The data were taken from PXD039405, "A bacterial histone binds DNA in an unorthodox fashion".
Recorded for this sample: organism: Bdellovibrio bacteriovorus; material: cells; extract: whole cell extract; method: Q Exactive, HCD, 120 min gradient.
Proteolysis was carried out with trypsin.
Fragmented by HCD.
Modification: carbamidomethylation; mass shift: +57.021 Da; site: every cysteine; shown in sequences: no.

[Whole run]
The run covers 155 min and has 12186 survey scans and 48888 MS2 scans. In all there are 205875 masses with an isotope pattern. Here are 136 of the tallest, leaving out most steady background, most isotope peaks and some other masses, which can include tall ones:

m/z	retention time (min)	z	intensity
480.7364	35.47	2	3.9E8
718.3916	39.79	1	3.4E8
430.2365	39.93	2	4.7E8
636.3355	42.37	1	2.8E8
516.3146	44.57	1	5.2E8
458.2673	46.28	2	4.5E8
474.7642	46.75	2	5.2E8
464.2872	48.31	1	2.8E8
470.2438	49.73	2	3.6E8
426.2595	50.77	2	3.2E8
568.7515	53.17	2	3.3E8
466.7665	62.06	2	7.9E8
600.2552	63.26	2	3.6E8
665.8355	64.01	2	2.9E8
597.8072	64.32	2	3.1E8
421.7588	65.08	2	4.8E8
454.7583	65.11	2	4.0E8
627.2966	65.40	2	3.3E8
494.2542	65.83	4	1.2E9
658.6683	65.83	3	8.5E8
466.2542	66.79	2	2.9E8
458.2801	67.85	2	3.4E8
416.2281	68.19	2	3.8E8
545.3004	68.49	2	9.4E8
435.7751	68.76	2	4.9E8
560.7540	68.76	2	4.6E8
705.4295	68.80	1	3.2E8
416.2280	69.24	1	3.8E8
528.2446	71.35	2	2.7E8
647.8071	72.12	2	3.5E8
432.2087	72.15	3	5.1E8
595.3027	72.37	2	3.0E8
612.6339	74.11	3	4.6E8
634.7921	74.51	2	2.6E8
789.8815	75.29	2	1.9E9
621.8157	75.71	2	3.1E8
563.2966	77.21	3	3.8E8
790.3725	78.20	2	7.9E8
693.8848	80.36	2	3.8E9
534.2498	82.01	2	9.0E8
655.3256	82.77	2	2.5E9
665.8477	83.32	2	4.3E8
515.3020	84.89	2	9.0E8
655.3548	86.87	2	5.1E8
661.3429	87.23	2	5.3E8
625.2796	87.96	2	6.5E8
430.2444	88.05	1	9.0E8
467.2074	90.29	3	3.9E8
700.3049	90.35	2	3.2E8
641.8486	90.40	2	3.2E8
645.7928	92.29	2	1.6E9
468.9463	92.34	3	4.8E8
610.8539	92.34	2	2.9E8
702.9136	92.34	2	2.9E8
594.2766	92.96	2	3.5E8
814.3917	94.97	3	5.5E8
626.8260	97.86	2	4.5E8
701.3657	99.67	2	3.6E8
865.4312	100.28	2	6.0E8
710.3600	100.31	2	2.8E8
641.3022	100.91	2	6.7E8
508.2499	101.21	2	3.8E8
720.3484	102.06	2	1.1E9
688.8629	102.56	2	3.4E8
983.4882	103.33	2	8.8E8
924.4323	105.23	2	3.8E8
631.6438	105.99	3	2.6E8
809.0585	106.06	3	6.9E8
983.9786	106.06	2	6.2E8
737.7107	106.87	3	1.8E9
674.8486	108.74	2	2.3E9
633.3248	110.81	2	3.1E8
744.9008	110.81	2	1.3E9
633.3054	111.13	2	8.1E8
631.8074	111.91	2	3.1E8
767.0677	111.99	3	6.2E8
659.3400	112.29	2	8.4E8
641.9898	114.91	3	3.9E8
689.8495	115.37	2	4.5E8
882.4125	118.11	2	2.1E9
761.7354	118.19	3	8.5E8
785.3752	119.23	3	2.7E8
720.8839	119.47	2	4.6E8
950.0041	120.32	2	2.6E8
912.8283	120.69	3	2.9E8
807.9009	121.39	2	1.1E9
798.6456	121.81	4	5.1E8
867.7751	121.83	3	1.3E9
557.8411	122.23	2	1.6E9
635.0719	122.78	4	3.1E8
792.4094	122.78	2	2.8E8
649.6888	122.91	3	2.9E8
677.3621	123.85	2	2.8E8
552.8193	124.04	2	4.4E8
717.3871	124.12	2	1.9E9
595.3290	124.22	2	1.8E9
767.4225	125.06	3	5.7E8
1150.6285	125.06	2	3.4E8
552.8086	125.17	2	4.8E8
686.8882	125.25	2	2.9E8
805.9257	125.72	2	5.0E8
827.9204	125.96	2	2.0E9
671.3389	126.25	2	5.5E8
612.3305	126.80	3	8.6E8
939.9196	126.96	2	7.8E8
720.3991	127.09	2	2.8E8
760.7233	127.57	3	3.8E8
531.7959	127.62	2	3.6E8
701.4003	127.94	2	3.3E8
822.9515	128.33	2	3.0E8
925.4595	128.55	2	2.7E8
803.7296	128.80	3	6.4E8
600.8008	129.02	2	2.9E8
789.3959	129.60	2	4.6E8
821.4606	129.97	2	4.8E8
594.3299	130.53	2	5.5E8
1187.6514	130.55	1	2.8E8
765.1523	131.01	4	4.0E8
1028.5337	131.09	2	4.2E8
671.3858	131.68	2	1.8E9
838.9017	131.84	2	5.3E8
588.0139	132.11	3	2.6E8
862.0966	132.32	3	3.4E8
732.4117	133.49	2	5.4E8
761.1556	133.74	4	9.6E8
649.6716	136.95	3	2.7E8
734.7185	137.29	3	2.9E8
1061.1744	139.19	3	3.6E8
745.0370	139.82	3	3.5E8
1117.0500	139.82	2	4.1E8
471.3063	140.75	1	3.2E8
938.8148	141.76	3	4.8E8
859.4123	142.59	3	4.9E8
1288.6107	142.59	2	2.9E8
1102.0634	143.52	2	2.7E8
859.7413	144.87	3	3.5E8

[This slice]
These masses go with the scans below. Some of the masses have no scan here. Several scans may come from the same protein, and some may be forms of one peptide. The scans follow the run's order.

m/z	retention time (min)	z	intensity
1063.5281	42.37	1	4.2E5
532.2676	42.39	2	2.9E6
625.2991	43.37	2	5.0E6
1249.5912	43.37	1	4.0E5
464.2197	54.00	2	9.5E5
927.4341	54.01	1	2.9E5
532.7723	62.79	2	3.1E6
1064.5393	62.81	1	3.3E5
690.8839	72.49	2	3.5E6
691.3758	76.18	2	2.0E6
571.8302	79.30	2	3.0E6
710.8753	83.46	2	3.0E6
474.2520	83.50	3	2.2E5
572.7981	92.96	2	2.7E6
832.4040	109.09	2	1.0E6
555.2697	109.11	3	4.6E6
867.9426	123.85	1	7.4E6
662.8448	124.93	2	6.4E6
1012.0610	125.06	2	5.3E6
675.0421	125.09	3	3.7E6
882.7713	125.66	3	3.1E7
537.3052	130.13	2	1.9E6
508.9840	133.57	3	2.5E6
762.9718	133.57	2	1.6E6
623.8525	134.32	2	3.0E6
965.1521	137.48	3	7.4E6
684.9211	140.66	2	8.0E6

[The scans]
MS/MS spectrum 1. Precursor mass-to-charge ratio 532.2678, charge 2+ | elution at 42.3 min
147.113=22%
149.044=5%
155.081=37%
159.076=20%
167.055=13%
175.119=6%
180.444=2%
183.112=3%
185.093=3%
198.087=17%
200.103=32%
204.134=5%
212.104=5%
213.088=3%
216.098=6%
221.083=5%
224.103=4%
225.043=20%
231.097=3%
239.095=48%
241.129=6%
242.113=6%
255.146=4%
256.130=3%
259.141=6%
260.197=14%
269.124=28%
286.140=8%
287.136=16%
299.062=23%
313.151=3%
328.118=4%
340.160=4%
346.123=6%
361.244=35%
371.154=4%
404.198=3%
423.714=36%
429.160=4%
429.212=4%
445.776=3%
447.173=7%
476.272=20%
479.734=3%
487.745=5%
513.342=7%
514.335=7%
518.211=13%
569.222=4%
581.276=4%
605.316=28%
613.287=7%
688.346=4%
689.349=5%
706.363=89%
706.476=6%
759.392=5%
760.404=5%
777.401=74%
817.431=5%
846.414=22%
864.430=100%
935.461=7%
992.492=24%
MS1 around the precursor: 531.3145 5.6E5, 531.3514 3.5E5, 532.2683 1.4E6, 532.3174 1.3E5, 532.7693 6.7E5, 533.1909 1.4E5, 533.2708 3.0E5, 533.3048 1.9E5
What each peak is:
147.113: y1
159.076: internal-AS
198.087: internal-GAS-H2O
200.103: b3
213.088: internal-TE-H2O
216.098: internal-GAS
231.097: internal-TE
259.141: a4
260.197: y2
269.124: b4-H2O
287.136: b4
340.160: b5-H2O
346.123: internal-TED
361.244: y3
423.714: y8-H2O++
447.173: internal-TEDT
476.272: y4
487.745: y10-H2O++
605.316: y5
688.346: y6-H2O
706.363: y6
759.392: y7-H2O
777.401: y7
846.414: y8-H2O
864.430: y8
935.461: y9
992.492: y10
Likeliest peptide: AGASATEDTLK, probability 0.99

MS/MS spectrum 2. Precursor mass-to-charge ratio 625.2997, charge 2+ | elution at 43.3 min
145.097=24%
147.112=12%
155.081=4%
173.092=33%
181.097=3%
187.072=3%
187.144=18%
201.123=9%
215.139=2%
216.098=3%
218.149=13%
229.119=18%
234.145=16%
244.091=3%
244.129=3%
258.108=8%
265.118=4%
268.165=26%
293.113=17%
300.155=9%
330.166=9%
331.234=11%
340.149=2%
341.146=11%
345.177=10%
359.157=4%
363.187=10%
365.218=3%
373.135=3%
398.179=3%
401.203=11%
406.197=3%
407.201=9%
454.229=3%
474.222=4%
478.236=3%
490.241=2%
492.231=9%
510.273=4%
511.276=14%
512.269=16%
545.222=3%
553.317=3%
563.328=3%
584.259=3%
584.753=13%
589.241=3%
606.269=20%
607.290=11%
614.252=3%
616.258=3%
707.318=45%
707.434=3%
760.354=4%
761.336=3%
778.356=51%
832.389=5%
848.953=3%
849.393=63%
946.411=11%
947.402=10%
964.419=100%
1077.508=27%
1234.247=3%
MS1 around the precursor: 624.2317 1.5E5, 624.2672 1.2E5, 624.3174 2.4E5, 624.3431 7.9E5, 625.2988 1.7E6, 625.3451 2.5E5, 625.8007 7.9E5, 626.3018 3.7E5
What each peak is:
145.097: a2
147.112: y1
155.081: b2-H2O
173.092: b2
187.072: internal-DA
187.144: internal-TI-CO
201.123: internal-ID-CO
215.139: internal-TI
216.098: internal-TN
229.119: internal-ID
234.145: y2
244.091: internal-NE
244.129: internal-AAT
258.108: internal-DAA
268.165: b3-H2O
300.155: internal-IDA
330.166: internal-TID
345.177: y3-H2O
359.157: internal-DAAT
363.187: y3
373.135: internal-NEE
401.203: b4
454.229: b5-H2O
474.222: y4-H2O
492.231: y4
589.241: y5-NH3
606.269: y5
707.318: y6
760.354: y7-H2O
761.336: y7-NH3
778.356: y7
849.393: y8
946.411: y9-H2O
947.402: y9-NH3
964.419: y9
1077.508: y10
Likeliest peptide: ATIDAATNEESK, probability 0.99

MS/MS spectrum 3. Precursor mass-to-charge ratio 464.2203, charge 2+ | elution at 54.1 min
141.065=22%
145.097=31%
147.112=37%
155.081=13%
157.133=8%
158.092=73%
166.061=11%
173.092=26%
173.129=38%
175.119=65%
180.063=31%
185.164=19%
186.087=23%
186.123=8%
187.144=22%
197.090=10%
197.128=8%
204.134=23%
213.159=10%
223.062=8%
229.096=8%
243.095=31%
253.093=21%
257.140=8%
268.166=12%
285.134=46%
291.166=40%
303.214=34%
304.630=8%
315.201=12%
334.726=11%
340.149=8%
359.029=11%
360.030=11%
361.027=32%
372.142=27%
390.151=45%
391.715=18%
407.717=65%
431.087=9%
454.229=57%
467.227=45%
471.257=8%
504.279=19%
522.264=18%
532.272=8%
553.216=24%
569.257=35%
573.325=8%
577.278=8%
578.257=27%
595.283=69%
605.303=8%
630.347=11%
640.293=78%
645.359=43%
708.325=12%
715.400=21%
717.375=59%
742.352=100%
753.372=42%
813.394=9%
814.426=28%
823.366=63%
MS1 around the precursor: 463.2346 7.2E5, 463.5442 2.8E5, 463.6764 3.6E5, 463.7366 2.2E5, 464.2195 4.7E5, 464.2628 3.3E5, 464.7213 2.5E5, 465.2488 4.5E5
What each peak is:
158.092: a2
175.119: y1
186.087: b2
467.227: y3
577.278: y4-H2O
578.257: y4-NH3
595.283: y4
742.352: y5
813.394: y6
Likeliest peptide: NAFQYER, probability 0.99

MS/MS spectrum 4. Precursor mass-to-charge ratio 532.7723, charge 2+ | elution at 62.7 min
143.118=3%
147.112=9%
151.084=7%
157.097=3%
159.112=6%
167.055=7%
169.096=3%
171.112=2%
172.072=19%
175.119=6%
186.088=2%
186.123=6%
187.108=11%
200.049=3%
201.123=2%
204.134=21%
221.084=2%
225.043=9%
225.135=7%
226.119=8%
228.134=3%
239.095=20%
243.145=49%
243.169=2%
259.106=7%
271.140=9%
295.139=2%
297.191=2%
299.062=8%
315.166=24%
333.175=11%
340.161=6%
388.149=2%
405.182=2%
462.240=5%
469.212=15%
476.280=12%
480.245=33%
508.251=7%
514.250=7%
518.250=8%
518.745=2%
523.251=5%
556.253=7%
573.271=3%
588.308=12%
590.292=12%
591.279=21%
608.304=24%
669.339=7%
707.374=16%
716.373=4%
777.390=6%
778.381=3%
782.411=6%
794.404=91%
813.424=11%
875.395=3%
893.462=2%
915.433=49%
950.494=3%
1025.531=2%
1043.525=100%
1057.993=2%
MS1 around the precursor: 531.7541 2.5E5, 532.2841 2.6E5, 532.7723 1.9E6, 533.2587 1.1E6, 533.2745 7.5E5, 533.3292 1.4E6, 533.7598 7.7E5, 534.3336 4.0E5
What each peak is:
147.112: y1
157.097: internal-GV
172.072: b3
186.123: y2-H2O
187.108: y2-NH3
204.134: y2
228.134: internal-VQ
243.145: a4
271.140: b4
315.166: y3-H2O
333.175: y3
340.161: b5-H2O
480.245: y4
590.292: y5-H2O
591.279: y5-NH3
608.304: y5
707.374: y6
794.404: y7
950.494: y9
Likeliest peptide: GGGVSVQFEGK, probability 0.99

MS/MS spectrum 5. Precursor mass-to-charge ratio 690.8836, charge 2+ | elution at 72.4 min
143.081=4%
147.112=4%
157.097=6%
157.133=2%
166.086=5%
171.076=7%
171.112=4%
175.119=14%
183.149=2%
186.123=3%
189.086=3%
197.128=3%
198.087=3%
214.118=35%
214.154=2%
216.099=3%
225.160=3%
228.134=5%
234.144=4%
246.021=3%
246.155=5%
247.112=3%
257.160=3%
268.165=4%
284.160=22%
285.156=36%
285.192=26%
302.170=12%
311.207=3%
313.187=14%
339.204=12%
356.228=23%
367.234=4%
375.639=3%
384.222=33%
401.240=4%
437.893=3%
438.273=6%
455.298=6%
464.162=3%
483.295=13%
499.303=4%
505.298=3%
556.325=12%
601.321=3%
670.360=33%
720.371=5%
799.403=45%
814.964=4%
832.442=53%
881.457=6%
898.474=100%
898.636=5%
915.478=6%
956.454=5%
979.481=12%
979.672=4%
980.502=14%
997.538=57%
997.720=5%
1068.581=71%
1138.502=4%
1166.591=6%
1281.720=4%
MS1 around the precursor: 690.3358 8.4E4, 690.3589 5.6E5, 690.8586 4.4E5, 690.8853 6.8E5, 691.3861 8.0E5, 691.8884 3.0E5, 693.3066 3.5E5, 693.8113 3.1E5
What each peak is:
157.097: b2
171.112: internal-VA
175.119: y1
186.123: a3
214.118: b3
228.134: internal-QV
257.160: y2-NH3
285.156: internal-GGVA
285.192: a4
313.187: b4
356.228: a5
384.222: b5
455.298: a6
483.295: b6
499.303: y4
556.325: y5
670.360: y6
799.403: y7
881.457: y8-NH3
898.474: y8
980.502: y9-NH3
997.538: y9
1068.581: y10
Likeliest peptide: VGGVAVVENGPQVR, probability 0.99
Looks chimeric with: STIVM(+15.99)PETASISK (2+), giving y1 147.112, b2 189.086, y2 234.144, b3 302.170, b4 401.240, y5 505.298, y8 832.442, y9 979.481

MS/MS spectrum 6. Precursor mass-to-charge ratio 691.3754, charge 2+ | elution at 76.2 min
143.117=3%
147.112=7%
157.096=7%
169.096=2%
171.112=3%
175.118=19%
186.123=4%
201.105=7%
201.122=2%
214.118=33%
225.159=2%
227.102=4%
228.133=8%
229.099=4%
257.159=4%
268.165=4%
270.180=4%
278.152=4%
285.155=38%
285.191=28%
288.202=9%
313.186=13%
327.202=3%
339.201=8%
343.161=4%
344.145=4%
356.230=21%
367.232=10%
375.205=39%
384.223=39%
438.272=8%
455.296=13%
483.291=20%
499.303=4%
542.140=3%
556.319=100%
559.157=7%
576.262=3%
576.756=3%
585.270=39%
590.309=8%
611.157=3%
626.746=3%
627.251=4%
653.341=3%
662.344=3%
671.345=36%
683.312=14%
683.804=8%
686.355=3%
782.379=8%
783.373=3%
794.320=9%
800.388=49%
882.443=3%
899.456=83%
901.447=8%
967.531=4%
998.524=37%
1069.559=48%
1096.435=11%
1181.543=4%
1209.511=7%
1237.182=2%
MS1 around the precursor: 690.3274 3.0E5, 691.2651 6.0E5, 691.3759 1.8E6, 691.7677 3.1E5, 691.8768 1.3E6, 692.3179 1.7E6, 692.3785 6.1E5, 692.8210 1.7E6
Relative to scan 5, the neutral mass is about 0.98 Da heavier. The peaks in common include scan 5's b2, b3, b4, b5, b6, y1 and y5. Moved by the same mass: that scan's y6 to 671.345, y7 to 800.388, y8 to 899.456, y9 to 998.524, y10 to 1069.559.
What each peak is:
143.117: internal-VA-CO
157.096: b2
171.112: internal-VA
175.118: y1
186.123: a3
214.118: b3
228.133: internal-QV
257.159: y2-NH3
270.180: internal-VAV
285.155: internal-GGVA
285.191: a4
313.186: b4
327.202: internal-GVAV
344.145: internal-VEN(+0.98)
356.230: a5
384.223: b5
455.296: a6
483.291: b6
556.319: y5
671.345: y6
782.379: y7-H2O
800.388: y7
899.456: y8
998.524: y9
1069.559: y10
Likeliest peptide: VGGVAVVEN(+0.98)GPQVR, probability 0.99

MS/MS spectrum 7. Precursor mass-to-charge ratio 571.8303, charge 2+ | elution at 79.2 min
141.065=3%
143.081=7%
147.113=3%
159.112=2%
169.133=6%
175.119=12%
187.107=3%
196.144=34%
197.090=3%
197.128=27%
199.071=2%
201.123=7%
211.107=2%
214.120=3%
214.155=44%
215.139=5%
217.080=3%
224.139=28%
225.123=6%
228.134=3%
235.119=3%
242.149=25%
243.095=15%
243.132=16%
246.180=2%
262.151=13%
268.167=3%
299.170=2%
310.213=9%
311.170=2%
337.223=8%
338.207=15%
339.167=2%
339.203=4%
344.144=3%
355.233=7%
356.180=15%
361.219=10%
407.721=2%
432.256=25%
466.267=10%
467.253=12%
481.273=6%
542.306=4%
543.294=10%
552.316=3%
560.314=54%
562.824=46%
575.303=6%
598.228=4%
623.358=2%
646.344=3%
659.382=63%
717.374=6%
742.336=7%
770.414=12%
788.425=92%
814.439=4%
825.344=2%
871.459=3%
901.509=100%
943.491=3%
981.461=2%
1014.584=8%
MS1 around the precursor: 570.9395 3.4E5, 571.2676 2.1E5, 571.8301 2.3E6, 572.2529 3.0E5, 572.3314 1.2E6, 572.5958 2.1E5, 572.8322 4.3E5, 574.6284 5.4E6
What each peak is:
159.112: internal-VS-CO
175.119: y1
187.107: internal-VS
214.155: a2
215.139: internal-IE-CO
224.139: b2-H2O
225.123: b2-NH3
228.134: internal-VQ
242.149: b2
243.132: internal-IE
262.151: y2
299.170: internal-VQA
337.223: b3-H2O
338.207: b3-NH3
355.233: b3
361.219: y3
432.256: y4
466.267: b4-H2O
467.253: b4-NH3
542.306: y5-H2O
560.314: y5
562.824: prec-H2O++
659.382: y6
770.414: y7-H2O
788.425: y7
901.509: y8
1014.584: y9
Likeliest peptide: QLIEVQAVSR, probability 0.99

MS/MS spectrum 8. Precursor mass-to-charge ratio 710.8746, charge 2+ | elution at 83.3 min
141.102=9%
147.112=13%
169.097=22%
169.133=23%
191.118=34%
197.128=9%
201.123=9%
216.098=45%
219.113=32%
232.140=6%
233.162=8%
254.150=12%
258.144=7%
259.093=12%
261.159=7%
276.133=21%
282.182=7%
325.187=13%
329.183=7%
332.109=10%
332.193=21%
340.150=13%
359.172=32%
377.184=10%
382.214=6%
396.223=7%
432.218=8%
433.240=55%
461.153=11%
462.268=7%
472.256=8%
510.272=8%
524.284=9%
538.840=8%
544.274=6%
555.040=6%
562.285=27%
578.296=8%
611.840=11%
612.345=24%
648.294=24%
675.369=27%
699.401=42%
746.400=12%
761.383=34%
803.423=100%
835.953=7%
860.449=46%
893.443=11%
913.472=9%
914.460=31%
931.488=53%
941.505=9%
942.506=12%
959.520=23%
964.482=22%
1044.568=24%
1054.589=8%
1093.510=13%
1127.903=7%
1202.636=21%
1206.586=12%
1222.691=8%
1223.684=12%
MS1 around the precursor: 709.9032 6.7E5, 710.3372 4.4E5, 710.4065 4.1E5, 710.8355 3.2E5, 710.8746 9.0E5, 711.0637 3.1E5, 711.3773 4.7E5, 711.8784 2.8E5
What each peak is:
147.112: y1
191.118: a2
219.113: b2
258.144: y2-NH3
276.133: b3
332.193: y3
359.172: b4-H2O
377.184: b4
433.240: y4
472.256: b5-H2O
544.274: y5-H2O
562.285: y5
675.369: y6
746.400: y7
803.423: y8
913.472: y9-H2O
914.460: y9-NH3
931.488: y9
1044.568: y10
1202.636: y12
Likeliest peptide: FAGTLQGAIETGQK, probability 0.99

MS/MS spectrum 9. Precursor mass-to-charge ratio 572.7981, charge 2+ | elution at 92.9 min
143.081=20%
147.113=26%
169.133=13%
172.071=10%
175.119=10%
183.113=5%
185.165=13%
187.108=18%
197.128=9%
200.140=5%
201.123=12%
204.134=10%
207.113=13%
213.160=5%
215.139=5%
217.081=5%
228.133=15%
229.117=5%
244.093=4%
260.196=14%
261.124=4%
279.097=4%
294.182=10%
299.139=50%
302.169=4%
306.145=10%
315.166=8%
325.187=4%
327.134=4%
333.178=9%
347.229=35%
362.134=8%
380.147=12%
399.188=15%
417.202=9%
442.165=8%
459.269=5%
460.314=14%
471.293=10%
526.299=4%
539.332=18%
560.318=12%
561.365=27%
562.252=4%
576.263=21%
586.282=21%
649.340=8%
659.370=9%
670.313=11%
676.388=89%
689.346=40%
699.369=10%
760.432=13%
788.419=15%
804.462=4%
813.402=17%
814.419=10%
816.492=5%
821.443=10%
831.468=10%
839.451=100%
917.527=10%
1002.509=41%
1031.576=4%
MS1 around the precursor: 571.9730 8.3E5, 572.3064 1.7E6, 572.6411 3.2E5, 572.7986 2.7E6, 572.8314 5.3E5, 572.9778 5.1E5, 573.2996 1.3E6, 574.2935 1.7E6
What each peak is:
143.081: b2
147.113: y1
183.113: internal-LS-H2O
197.128: internal-TL-H2O
201.123: internal-LS
215.139: internal-TL
217.081: internal-DT
260.196: y2
279.097: internal-YD
299.139: internal-YY-CO
302.169: internal-TLS
306.145: b3
327.134: internal-YY
347.229: y3
362.134: internal-YDT-H2O
380.147: internal-YDT
460.314: y4
561.365: y5
676.388: y6
821.443: y7-H2O
839.451: y7
1002.509: y8
Likeliest peptide: AAYYDTLSLK, probability 0.99

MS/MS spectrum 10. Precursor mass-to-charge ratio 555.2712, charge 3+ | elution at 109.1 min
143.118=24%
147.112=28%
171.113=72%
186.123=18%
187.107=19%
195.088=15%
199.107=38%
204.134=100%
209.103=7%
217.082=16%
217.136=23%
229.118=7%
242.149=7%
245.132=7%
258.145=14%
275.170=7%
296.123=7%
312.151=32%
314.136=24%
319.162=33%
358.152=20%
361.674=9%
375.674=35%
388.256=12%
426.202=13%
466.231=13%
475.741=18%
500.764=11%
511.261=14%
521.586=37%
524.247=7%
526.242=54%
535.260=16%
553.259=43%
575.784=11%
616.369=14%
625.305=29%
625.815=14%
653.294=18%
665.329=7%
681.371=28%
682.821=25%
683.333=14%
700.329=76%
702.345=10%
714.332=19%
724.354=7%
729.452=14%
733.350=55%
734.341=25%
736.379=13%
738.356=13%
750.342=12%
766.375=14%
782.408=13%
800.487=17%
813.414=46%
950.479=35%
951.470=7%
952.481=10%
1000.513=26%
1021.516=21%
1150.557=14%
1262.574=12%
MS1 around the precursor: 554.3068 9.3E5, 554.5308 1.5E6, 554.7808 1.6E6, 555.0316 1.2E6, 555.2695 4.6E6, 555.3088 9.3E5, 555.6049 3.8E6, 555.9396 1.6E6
What each peak is:
147.112: y1
171.113: a2
186.123: y2-H2O
187.107: y2-NH3
199.107: b2
204.134: y2
209.103: internal-AH
217.082: internal-TD
229.118: internal-VE
296.123: internal-PTD-H2O
314.136: internal-PTD
319.162: y3
426.202: b8++
466.231: y4
475.741: y8++
511.261: y9++
521.586: y14+++
535.260: y5-H2O
553.259: y5
575.784: y10++
625.305: y11++
682.821: y12++
700.329: y6
714.332: b7
724.354: y13-H2O++
733.350: y13++
750.342: b14-H2O++
813.414: y7
950.479: y8
1021.516: y9
1150.557: y10
Likeliest peptide: TPTDVEAHLFSFDGK, probability 0.99
Looks chimeric with: GHYPAPLQALEVIQK (3+), giving b2 195.088, y2 275.170, b3 358.152, y3 388.256, b5 526.242, y5 616.369, y6 729.452, b7 736.379, y7 800.487

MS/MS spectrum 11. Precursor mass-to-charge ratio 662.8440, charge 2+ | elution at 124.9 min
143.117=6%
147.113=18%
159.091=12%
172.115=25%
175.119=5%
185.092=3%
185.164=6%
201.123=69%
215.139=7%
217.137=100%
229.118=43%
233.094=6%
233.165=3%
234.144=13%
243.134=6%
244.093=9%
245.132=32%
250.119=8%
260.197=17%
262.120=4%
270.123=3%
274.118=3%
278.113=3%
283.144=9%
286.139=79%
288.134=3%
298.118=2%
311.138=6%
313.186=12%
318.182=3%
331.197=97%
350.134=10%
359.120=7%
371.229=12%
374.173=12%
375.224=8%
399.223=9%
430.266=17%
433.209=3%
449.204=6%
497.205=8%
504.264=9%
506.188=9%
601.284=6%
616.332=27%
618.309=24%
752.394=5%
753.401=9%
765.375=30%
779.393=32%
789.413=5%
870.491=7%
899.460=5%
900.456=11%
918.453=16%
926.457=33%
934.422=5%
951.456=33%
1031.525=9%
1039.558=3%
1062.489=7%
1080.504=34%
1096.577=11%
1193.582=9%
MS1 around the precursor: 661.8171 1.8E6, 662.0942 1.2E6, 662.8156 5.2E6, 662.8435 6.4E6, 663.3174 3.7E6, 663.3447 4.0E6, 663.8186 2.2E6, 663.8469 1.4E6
What each peak is:
147.113: y1
185.092: internal-PS
201.123: a2
229.118: b2
234.144: y2
283.144: internal-FY-CO
286.139: b3
311.138: internal-FY
313.186: y3-H2O
318.182: internal-GLF
331.197: y3
350.134: internal-YGE
371.229: a4
399.223: b4
430.266: y4
449.204: internal-YGEV
497.205: internal-FYGE
616.332: y6
779.393: y7
926.457: y8
Likeliest peptide: DLGLFYGEVPSK, probability 0.99

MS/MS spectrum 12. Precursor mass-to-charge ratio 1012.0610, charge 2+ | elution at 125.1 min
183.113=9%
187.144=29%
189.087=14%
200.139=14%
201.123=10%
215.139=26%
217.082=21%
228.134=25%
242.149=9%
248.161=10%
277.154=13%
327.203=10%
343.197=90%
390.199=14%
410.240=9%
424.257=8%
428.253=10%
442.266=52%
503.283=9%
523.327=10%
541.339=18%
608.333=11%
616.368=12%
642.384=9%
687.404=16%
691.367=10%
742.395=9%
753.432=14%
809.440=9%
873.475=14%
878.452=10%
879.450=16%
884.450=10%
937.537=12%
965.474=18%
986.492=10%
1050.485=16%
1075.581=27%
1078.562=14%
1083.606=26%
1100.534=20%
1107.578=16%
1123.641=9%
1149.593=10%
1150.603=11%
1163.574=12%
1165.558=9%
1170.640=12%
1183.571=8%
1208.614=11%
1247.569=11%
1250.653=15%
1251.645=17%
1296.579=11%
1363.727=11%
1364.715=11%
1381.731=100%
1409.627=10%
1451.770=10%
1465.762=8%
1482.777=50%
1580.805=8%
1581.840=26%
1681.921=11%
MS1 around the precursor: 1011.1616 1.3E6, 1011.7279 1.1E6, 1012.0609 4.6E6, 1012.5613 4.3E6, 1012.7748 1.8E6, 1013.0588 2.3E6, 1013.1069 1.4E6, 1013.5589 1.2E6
What each peak is:
183.113: internal-VT-H2O
187.144: a2
200.139: internal-QV-CO
201.123: internal-VT
215.139: b2
228.134: internal-QV
242.149: internal-IQ
327.203: internal-QVV
343.197: b3
390.199: y3
424.257: b4-H2O
428.253: internal-QVVT
442.266: b4
503.283: y4
523.327: b5-H2O
541.339: b5
616.368: y5
642.384: b6
687.404: y6
691.367: y13++
873.475: y8
1083.606: y10
1170.640: y11
1363.727: y13-H2O
1364.715: y13-NH3
1381.731: y13
1465.762: y14-NH3
1482.777: y14
1581.840: y15
Likeliest peptide: TIQVVTPNSPLGEALLDQK, probability 0.99

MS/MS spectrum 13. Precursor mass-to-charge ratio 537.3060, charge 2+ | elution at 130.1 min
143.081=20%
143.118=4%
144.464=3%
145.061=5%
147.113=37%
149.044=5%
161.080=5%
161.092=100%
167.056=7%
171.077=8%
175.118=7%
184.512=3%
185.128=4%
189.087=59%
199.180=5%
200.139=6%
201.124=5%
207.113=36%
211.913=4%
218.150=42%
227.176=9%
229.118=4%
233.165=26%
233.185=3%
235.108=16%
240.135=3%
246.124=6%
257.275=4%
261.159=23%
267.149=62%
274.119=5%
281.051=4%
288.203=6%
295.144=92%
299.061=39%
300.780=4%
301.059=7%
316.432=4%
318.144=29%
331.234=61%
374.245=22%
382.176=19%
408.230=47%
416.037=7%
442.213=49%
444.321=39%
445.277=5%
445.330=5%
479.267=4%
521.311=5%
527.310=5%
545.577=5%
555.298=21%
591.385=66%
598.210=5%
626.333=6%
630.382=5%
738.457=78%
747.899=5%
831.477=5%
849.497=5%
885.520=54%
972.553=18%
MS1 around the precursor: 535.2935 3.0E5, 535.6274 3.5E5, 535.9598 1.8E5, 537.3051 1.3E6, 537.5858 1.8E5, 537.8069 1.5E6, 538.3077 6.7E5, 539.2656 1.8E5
What each peak is:
147.113: y1
161.092: a2
171.077: b2-H2O
185.128: internal-LA
189.087: b2
199.180: internal-IL-CO
200.139: y2-H2O
201.124: y2-NH3
207.113: internal-SF-CO
218.150: y2
227.176: internal-IL
233.165: internal-FI-CO
235.108: internal-SF
261.159: internal-FI
267.149: internal-FF-CO
295.144: internal-FF
318.144: b3-H2O
331.234: y3
374.245: internal-FIL
382.176: internal-SFF
408.230: internal-FFI
442.213: internal-FFF
444.321: y4
521.311: internal-FFIL
555.298: internal-FFFI
591.385: y5
738.457: y6
885.520: y7
972.553: y8
Likeliest peptide: TSFFFILAK, probability 0.99

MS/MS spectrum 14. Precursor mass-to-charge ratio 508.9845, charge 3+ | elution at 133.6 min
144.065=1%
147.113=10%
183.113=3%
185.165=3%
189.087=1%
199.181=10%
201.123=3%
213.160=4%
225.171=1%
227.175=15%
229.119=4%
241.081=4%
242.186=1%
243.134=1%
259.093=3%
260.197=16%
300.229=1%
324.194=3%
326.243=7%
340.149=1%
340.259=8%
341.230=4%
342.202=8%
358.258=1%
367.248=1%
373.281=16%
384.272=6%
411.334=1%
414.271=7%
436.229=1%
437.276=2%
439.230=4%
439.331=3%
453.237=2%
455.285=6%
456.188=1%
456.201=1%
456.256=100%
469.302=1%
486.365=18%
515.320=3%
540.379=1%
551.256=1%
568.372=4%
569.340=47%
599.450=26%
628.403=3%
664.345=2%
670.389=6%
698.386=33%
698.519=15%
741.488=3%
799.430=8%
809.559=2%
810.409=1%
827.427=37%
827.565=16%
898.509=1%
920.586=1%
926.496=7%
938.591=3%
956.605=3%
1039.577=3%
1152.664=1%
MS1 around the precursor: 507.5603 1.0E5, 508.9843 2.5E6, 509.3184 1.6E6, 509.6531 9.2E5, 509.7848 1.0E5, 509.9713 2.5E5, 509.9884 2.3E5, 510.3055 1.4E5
What each peak is:
147.113: y1
185.165: internal-VL-CO
199.181: internal-LL-CO
201.123: internal-DI-CO
213.160: internal-VL
227.175: internal-LL
229.119: internal-DI
241.081: internal-EE-H2O
242.186: y2-H2O
243.134: internal-IE
259.093: internal-EE
260.197: y2
300.229: y5++
324.194: internal-EVL-H2O
326.243: internal-VLL
340.259: internal-LLL
341.230: b3
342.202: internal-EVL
373.281: y3
439.230: b4-NH3
439.331: internal-VLLL
455.285: internal-EVLL
456.256: b4
486.365: y4
569.340: b5
599.450: y5
670.389: a6
698.386: b6
698.519: y6
799.430: a7
827.427: b7
827.565: y7
926.496: b8
938.591: y8-H2O
956.605: y8
1039.577: b9
1152.664: b10
Likeliest peptide: RIADIEEVLLLLK, probability 0.99

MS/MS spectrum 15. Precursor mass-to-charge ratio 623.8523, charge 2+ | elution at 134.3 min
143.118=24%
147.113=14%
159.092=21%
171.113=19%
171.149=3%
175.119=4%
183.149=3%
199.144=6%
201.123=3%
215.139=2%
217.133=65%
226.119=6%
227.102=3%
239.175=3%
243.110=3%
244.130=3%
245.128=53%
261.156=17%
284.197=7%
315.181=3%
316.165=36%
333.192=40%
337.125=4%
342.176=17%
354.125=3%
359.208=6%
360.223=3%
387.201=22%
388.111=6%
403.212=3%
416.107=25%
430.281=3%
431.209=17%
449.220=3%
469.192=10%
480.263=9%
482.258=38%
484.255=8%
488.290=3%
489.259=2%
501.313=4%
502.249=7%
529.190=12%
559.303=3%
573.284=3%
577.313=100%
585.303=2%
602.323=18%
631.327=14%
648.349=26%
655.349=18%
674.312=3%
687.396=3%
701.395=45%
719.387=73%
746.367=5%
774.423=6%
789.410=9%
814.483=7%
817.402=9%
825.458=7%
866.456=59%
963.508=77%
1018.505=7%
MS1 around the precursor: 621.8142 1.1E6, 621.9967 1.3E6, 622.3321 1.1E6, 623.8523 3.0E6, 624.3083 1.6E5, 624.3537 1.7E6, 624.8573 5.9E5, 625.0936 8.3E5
What each peak is:
143.118: a2
147.113: y1
159.092: imm W
171.113: b2
217.133: internal-PF-CO
245.128: internal-PF
284.197: b3
315.181: y2-H2O
316.165: y2-NH3
333.192: y2
387.201: internal-PFAA
431.209: internal-PFW
480.263: y3
482.258: y8++
484.255: internal-PFAAP
502.249: internal-APFW
559.303: y4-H2O
577.313: y4
631.327: y5-NH3
648.349: y5
719.387: y6
866.456: y7
963.508: y8
Likeliest peptide: GLIPFAAPFWK, probability 0.99

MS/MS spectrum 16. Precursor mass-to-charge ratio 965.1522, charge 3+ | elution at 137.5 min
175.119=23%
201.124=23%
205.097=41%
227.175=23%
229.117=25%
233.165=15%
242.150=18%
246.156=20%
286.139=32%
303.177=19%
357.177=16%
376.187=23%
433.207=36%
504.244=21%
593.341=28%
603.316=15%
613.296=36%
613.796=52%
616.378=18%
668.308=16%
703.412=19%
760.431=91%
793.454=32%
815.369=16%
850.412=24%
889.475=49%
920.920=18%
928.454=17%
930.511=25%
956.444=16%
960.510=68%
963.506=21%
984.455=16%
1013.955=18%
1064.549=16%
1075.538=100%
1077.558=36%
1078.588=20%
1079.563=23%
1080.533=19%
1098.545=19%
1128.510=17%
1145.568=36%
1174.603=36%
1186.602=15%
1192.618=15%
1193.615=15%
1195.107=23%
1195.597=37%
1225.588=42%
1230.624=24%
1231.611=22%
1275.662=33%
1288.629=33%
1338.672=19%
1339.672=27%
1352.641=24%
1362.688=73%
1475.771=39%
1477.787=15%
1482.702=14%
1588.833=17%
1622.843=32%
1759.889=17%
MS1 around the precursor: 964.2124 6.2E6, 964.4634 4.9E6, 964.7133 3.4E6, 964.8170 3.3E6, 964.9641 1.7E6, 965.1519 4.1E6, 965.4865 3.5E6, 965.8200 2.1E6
What each peak is:
175.119: y1
201.124: internal-SL
205.097: b2
227.175: internal-LL
229.117: internal-LD
242.150: internal-LGA
246.156: y2
286.139: internal-GLD
303.177: y3
357.177: internal-GLDA
433.207: b4
504.244: b5
603.316: b6
616.378: y6
703.412: y7
760.431: y8
889.475: y9
960.510: y10
1075.538: y11
1145.568: y22++
1174.603: y12
1195.107: y23++
1230.624: y24++
1275.662: y13
1362.688: y14
1475.771: y15
1622.843: y16
1759.889: y17
Likeliest peptide: FGLDAVDQSSLHFLSTVDAEGSSLLGAR selected as M+1, probability 0.99

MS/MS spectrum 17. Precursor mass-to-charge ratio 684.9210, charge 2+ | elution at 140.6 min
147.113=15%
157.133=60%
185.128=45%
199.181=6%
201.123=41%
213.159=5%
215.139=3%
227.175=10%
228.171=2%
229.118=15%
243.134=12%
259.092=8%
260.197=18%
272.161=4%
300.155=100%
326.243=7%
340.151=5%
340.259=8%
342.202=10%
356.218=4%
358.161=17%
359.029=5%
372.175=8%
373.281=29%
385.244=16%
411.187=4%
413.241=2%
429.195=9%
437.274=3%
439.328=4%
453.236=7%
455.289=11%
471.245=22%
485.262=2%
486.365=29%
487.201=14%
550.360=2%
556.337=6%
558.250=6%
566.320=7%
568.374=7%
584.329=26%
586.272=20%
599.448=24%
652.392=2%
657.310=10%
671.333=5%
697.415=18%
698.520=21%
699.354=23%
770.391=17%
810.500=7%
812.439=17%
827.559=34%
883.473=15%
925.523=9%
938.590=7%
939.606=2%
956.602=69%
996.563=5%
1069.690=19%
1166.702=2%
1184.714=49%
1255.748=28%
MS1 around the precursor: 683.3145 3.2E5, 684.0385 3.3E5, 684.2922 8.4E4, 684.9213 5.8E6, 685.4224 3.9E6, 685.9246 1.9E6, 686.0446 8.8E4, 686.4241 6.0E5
Against scan 14, the neutral mass is about 156.10 Da lighter. Shared peaks include that scan's y1, y2, y3, y4, y5, y6, y7 and y8. Moved by the same mass: scan 14's b3 to 185.128 (b2 here), b4 to 300.155 (b3 here), b5 to 413.241 (b4 here), b8 to 770.391 (b7 here), b9 to 883.473 (b8 here).
What each peak is:
147.113: y1
157.133: a2
185.128: b2
199.181: internal-LL-CO
201.123: internal-DI-CO
213.159: internal-VL
215.139: internal-IE-CO
227.175: internal-LL
229.118: internal-DI
243.134: internal-IE
259.092: internal-EE
260.197: y2
272.161: a3
300.155: b3
326.243: internal-VLL
340.151: internal-DIE-H2O
340.259: internal-LLL
342.202: internal-EVL
358.161: internal-DIE
372.175: internal-IEE
373.281: y3
385.244: a4
413.241: b4
429.195: internal-ADIE
439.328: internal-VLLL
455.289: internal-EVLL
471.245: internal-IEEV
486.365: y4
487.201: internal-DIEE
599.448: y5
698.520: y6
770.391: b7
827.559: y7
883.473: b8
938.590: y8-H2O
956.602: y8
996.563: b9
1069.690: y9
1166.702: y10-H2O
1184.714: y10
1255.748: y11
Likeliest peptide: IADIEEVLLLLK, probability 0.99

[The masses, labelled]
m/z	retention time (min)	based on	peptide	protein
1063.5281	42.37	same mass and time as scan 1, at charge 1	AGASATEDTLK	Amine oxidase, flavin-containing (Q6MK71)
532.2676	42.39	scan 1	AGASATEDTLK	Amine oxidase, flavin-containing (Q6MK71)
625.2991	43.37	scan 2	ATIDAATNEESK	Transcription elongation factor GreA/GreB C-terminal domain-containing protein (Q6MHB9)
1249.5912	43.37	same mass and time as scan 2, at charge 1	ATIDAATNEESK	Transcription elongation factor GreA/GreB C-terminal domain-containing protein (Q6MHB9)
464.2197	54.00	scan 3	NAFQYER	Amine oxidase, flavin-containing (Q6MK71)
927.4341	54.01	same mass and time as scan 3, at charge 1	NAFQYER	Amine oxidase, flavin-containing (Q6MK71)
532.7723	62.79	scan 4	GGGVSVQFEGK	Transcription elongation factor GreA/GreB C-terminal domain-containing protein (Q6MHB9)
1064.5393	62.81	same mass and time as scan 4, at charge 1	GGGVSVQFEGK	Transcription elongation factor GreA/GreB C-terminal domain-containing protein (Q6MHB9)
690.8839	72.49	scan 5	VGGVAVVENGPQVR	Transcription elongation factor GreA/GreB C-terminal domain-containing protein (Q6MHB9)
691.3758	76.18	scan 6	VGGVAVVEN(+0.98)GPQVR	Transcription elongation factor GreA/GreB C-terminal domain-containing protein (Q6MHB9)
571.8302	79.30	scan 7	QLIEVQAVSR	Amine oxidase, flavin-containing (Q6MK71)
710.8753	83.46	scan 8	FAGTLQGAIETGQK	Amine oxidase, flavin-containing (Q6MK71)
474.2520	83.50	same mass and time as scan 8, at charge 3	FAGTLQGAIETGQK	Amine oxidase, flavin-containing (Q6MK71)
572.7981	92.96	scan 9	AAYYDTLSLK	Amine oxidase, flavin-containing (Q6MK71)
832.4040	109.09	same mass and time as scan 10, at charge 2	TPTDVEAHLFSFDGK	Amine oxidase, flavin-containing (Q6MK71)
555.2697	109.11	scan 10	TPTDVEAHLFSFDGK	Amine oxidase, flavin-containing (Q6MK71)
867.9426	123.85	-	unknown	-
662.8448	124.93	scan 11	DLGLFYGEVPSK	Amine oxidase, flavin-containing (Q6MK71)
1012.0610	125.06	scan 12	TIQVVTPNSPLGEALLDQK	Transcription elongation factor GreA/GreB C-terminal domain-containing protein (Q6MHB9)
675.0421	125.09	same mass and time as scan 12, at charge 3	TIQVVTPNSPLGEALLDQK	Transcription elongation factor GreA/GreB C-terminal domain-containing protein (Q6MHB9)
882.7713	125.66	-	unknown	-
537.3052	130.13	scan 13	TSFFFILAK	Transcription elongation factor GreA/GreB C-terminal domain-containing protein (Q6MHB9)
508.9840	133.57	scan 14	RIADIEEVLLLLK	Transcription elongation factor GreA/GreB C-terminal domain-containing protein (Q6MHB9)
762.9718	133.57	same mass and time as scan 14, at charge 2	RIADIEEVLLLLK	Transcription elongation factor GreA/GreB C-terminal domain-containing protein (Q6MHB9)
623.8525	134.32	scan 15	GLIPFAAPFWK	Amine oxidase, flavin-containing (Q6MK71)
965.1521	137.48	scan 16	FGLDAVDQSSLHFLSTVDAEGSSLLGAR selected as M+1	Amine oxidase, flavin-containing (Q6MK71)
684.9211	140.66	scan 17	IADIEEVLLLLK	Transcription elongation factor GreA/GreB C-terminal domain-containing protein (Q6MHB9)

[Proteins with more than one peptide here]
- Scans 1, 3, 7, 8, 9, 10, 11, 15 and 16: 9 peptides of Amine oxidase, flavin-containing (Bd2540, Q6MK71). These scans cover residues 134-148, 185-201, 217-254, 356-366, 414-436 and 491-504 of its 512 residues.
- Scans 2, 4, 5, 6, 12, 13, 14 and 17: 7 peptides of Transcription elongation factor GreA/GreB C-terminal domain-containing protein (Bd3631, Q6MHB9). These scans cover residues 27-38, 60-72 and 99-151 of its 159 residues.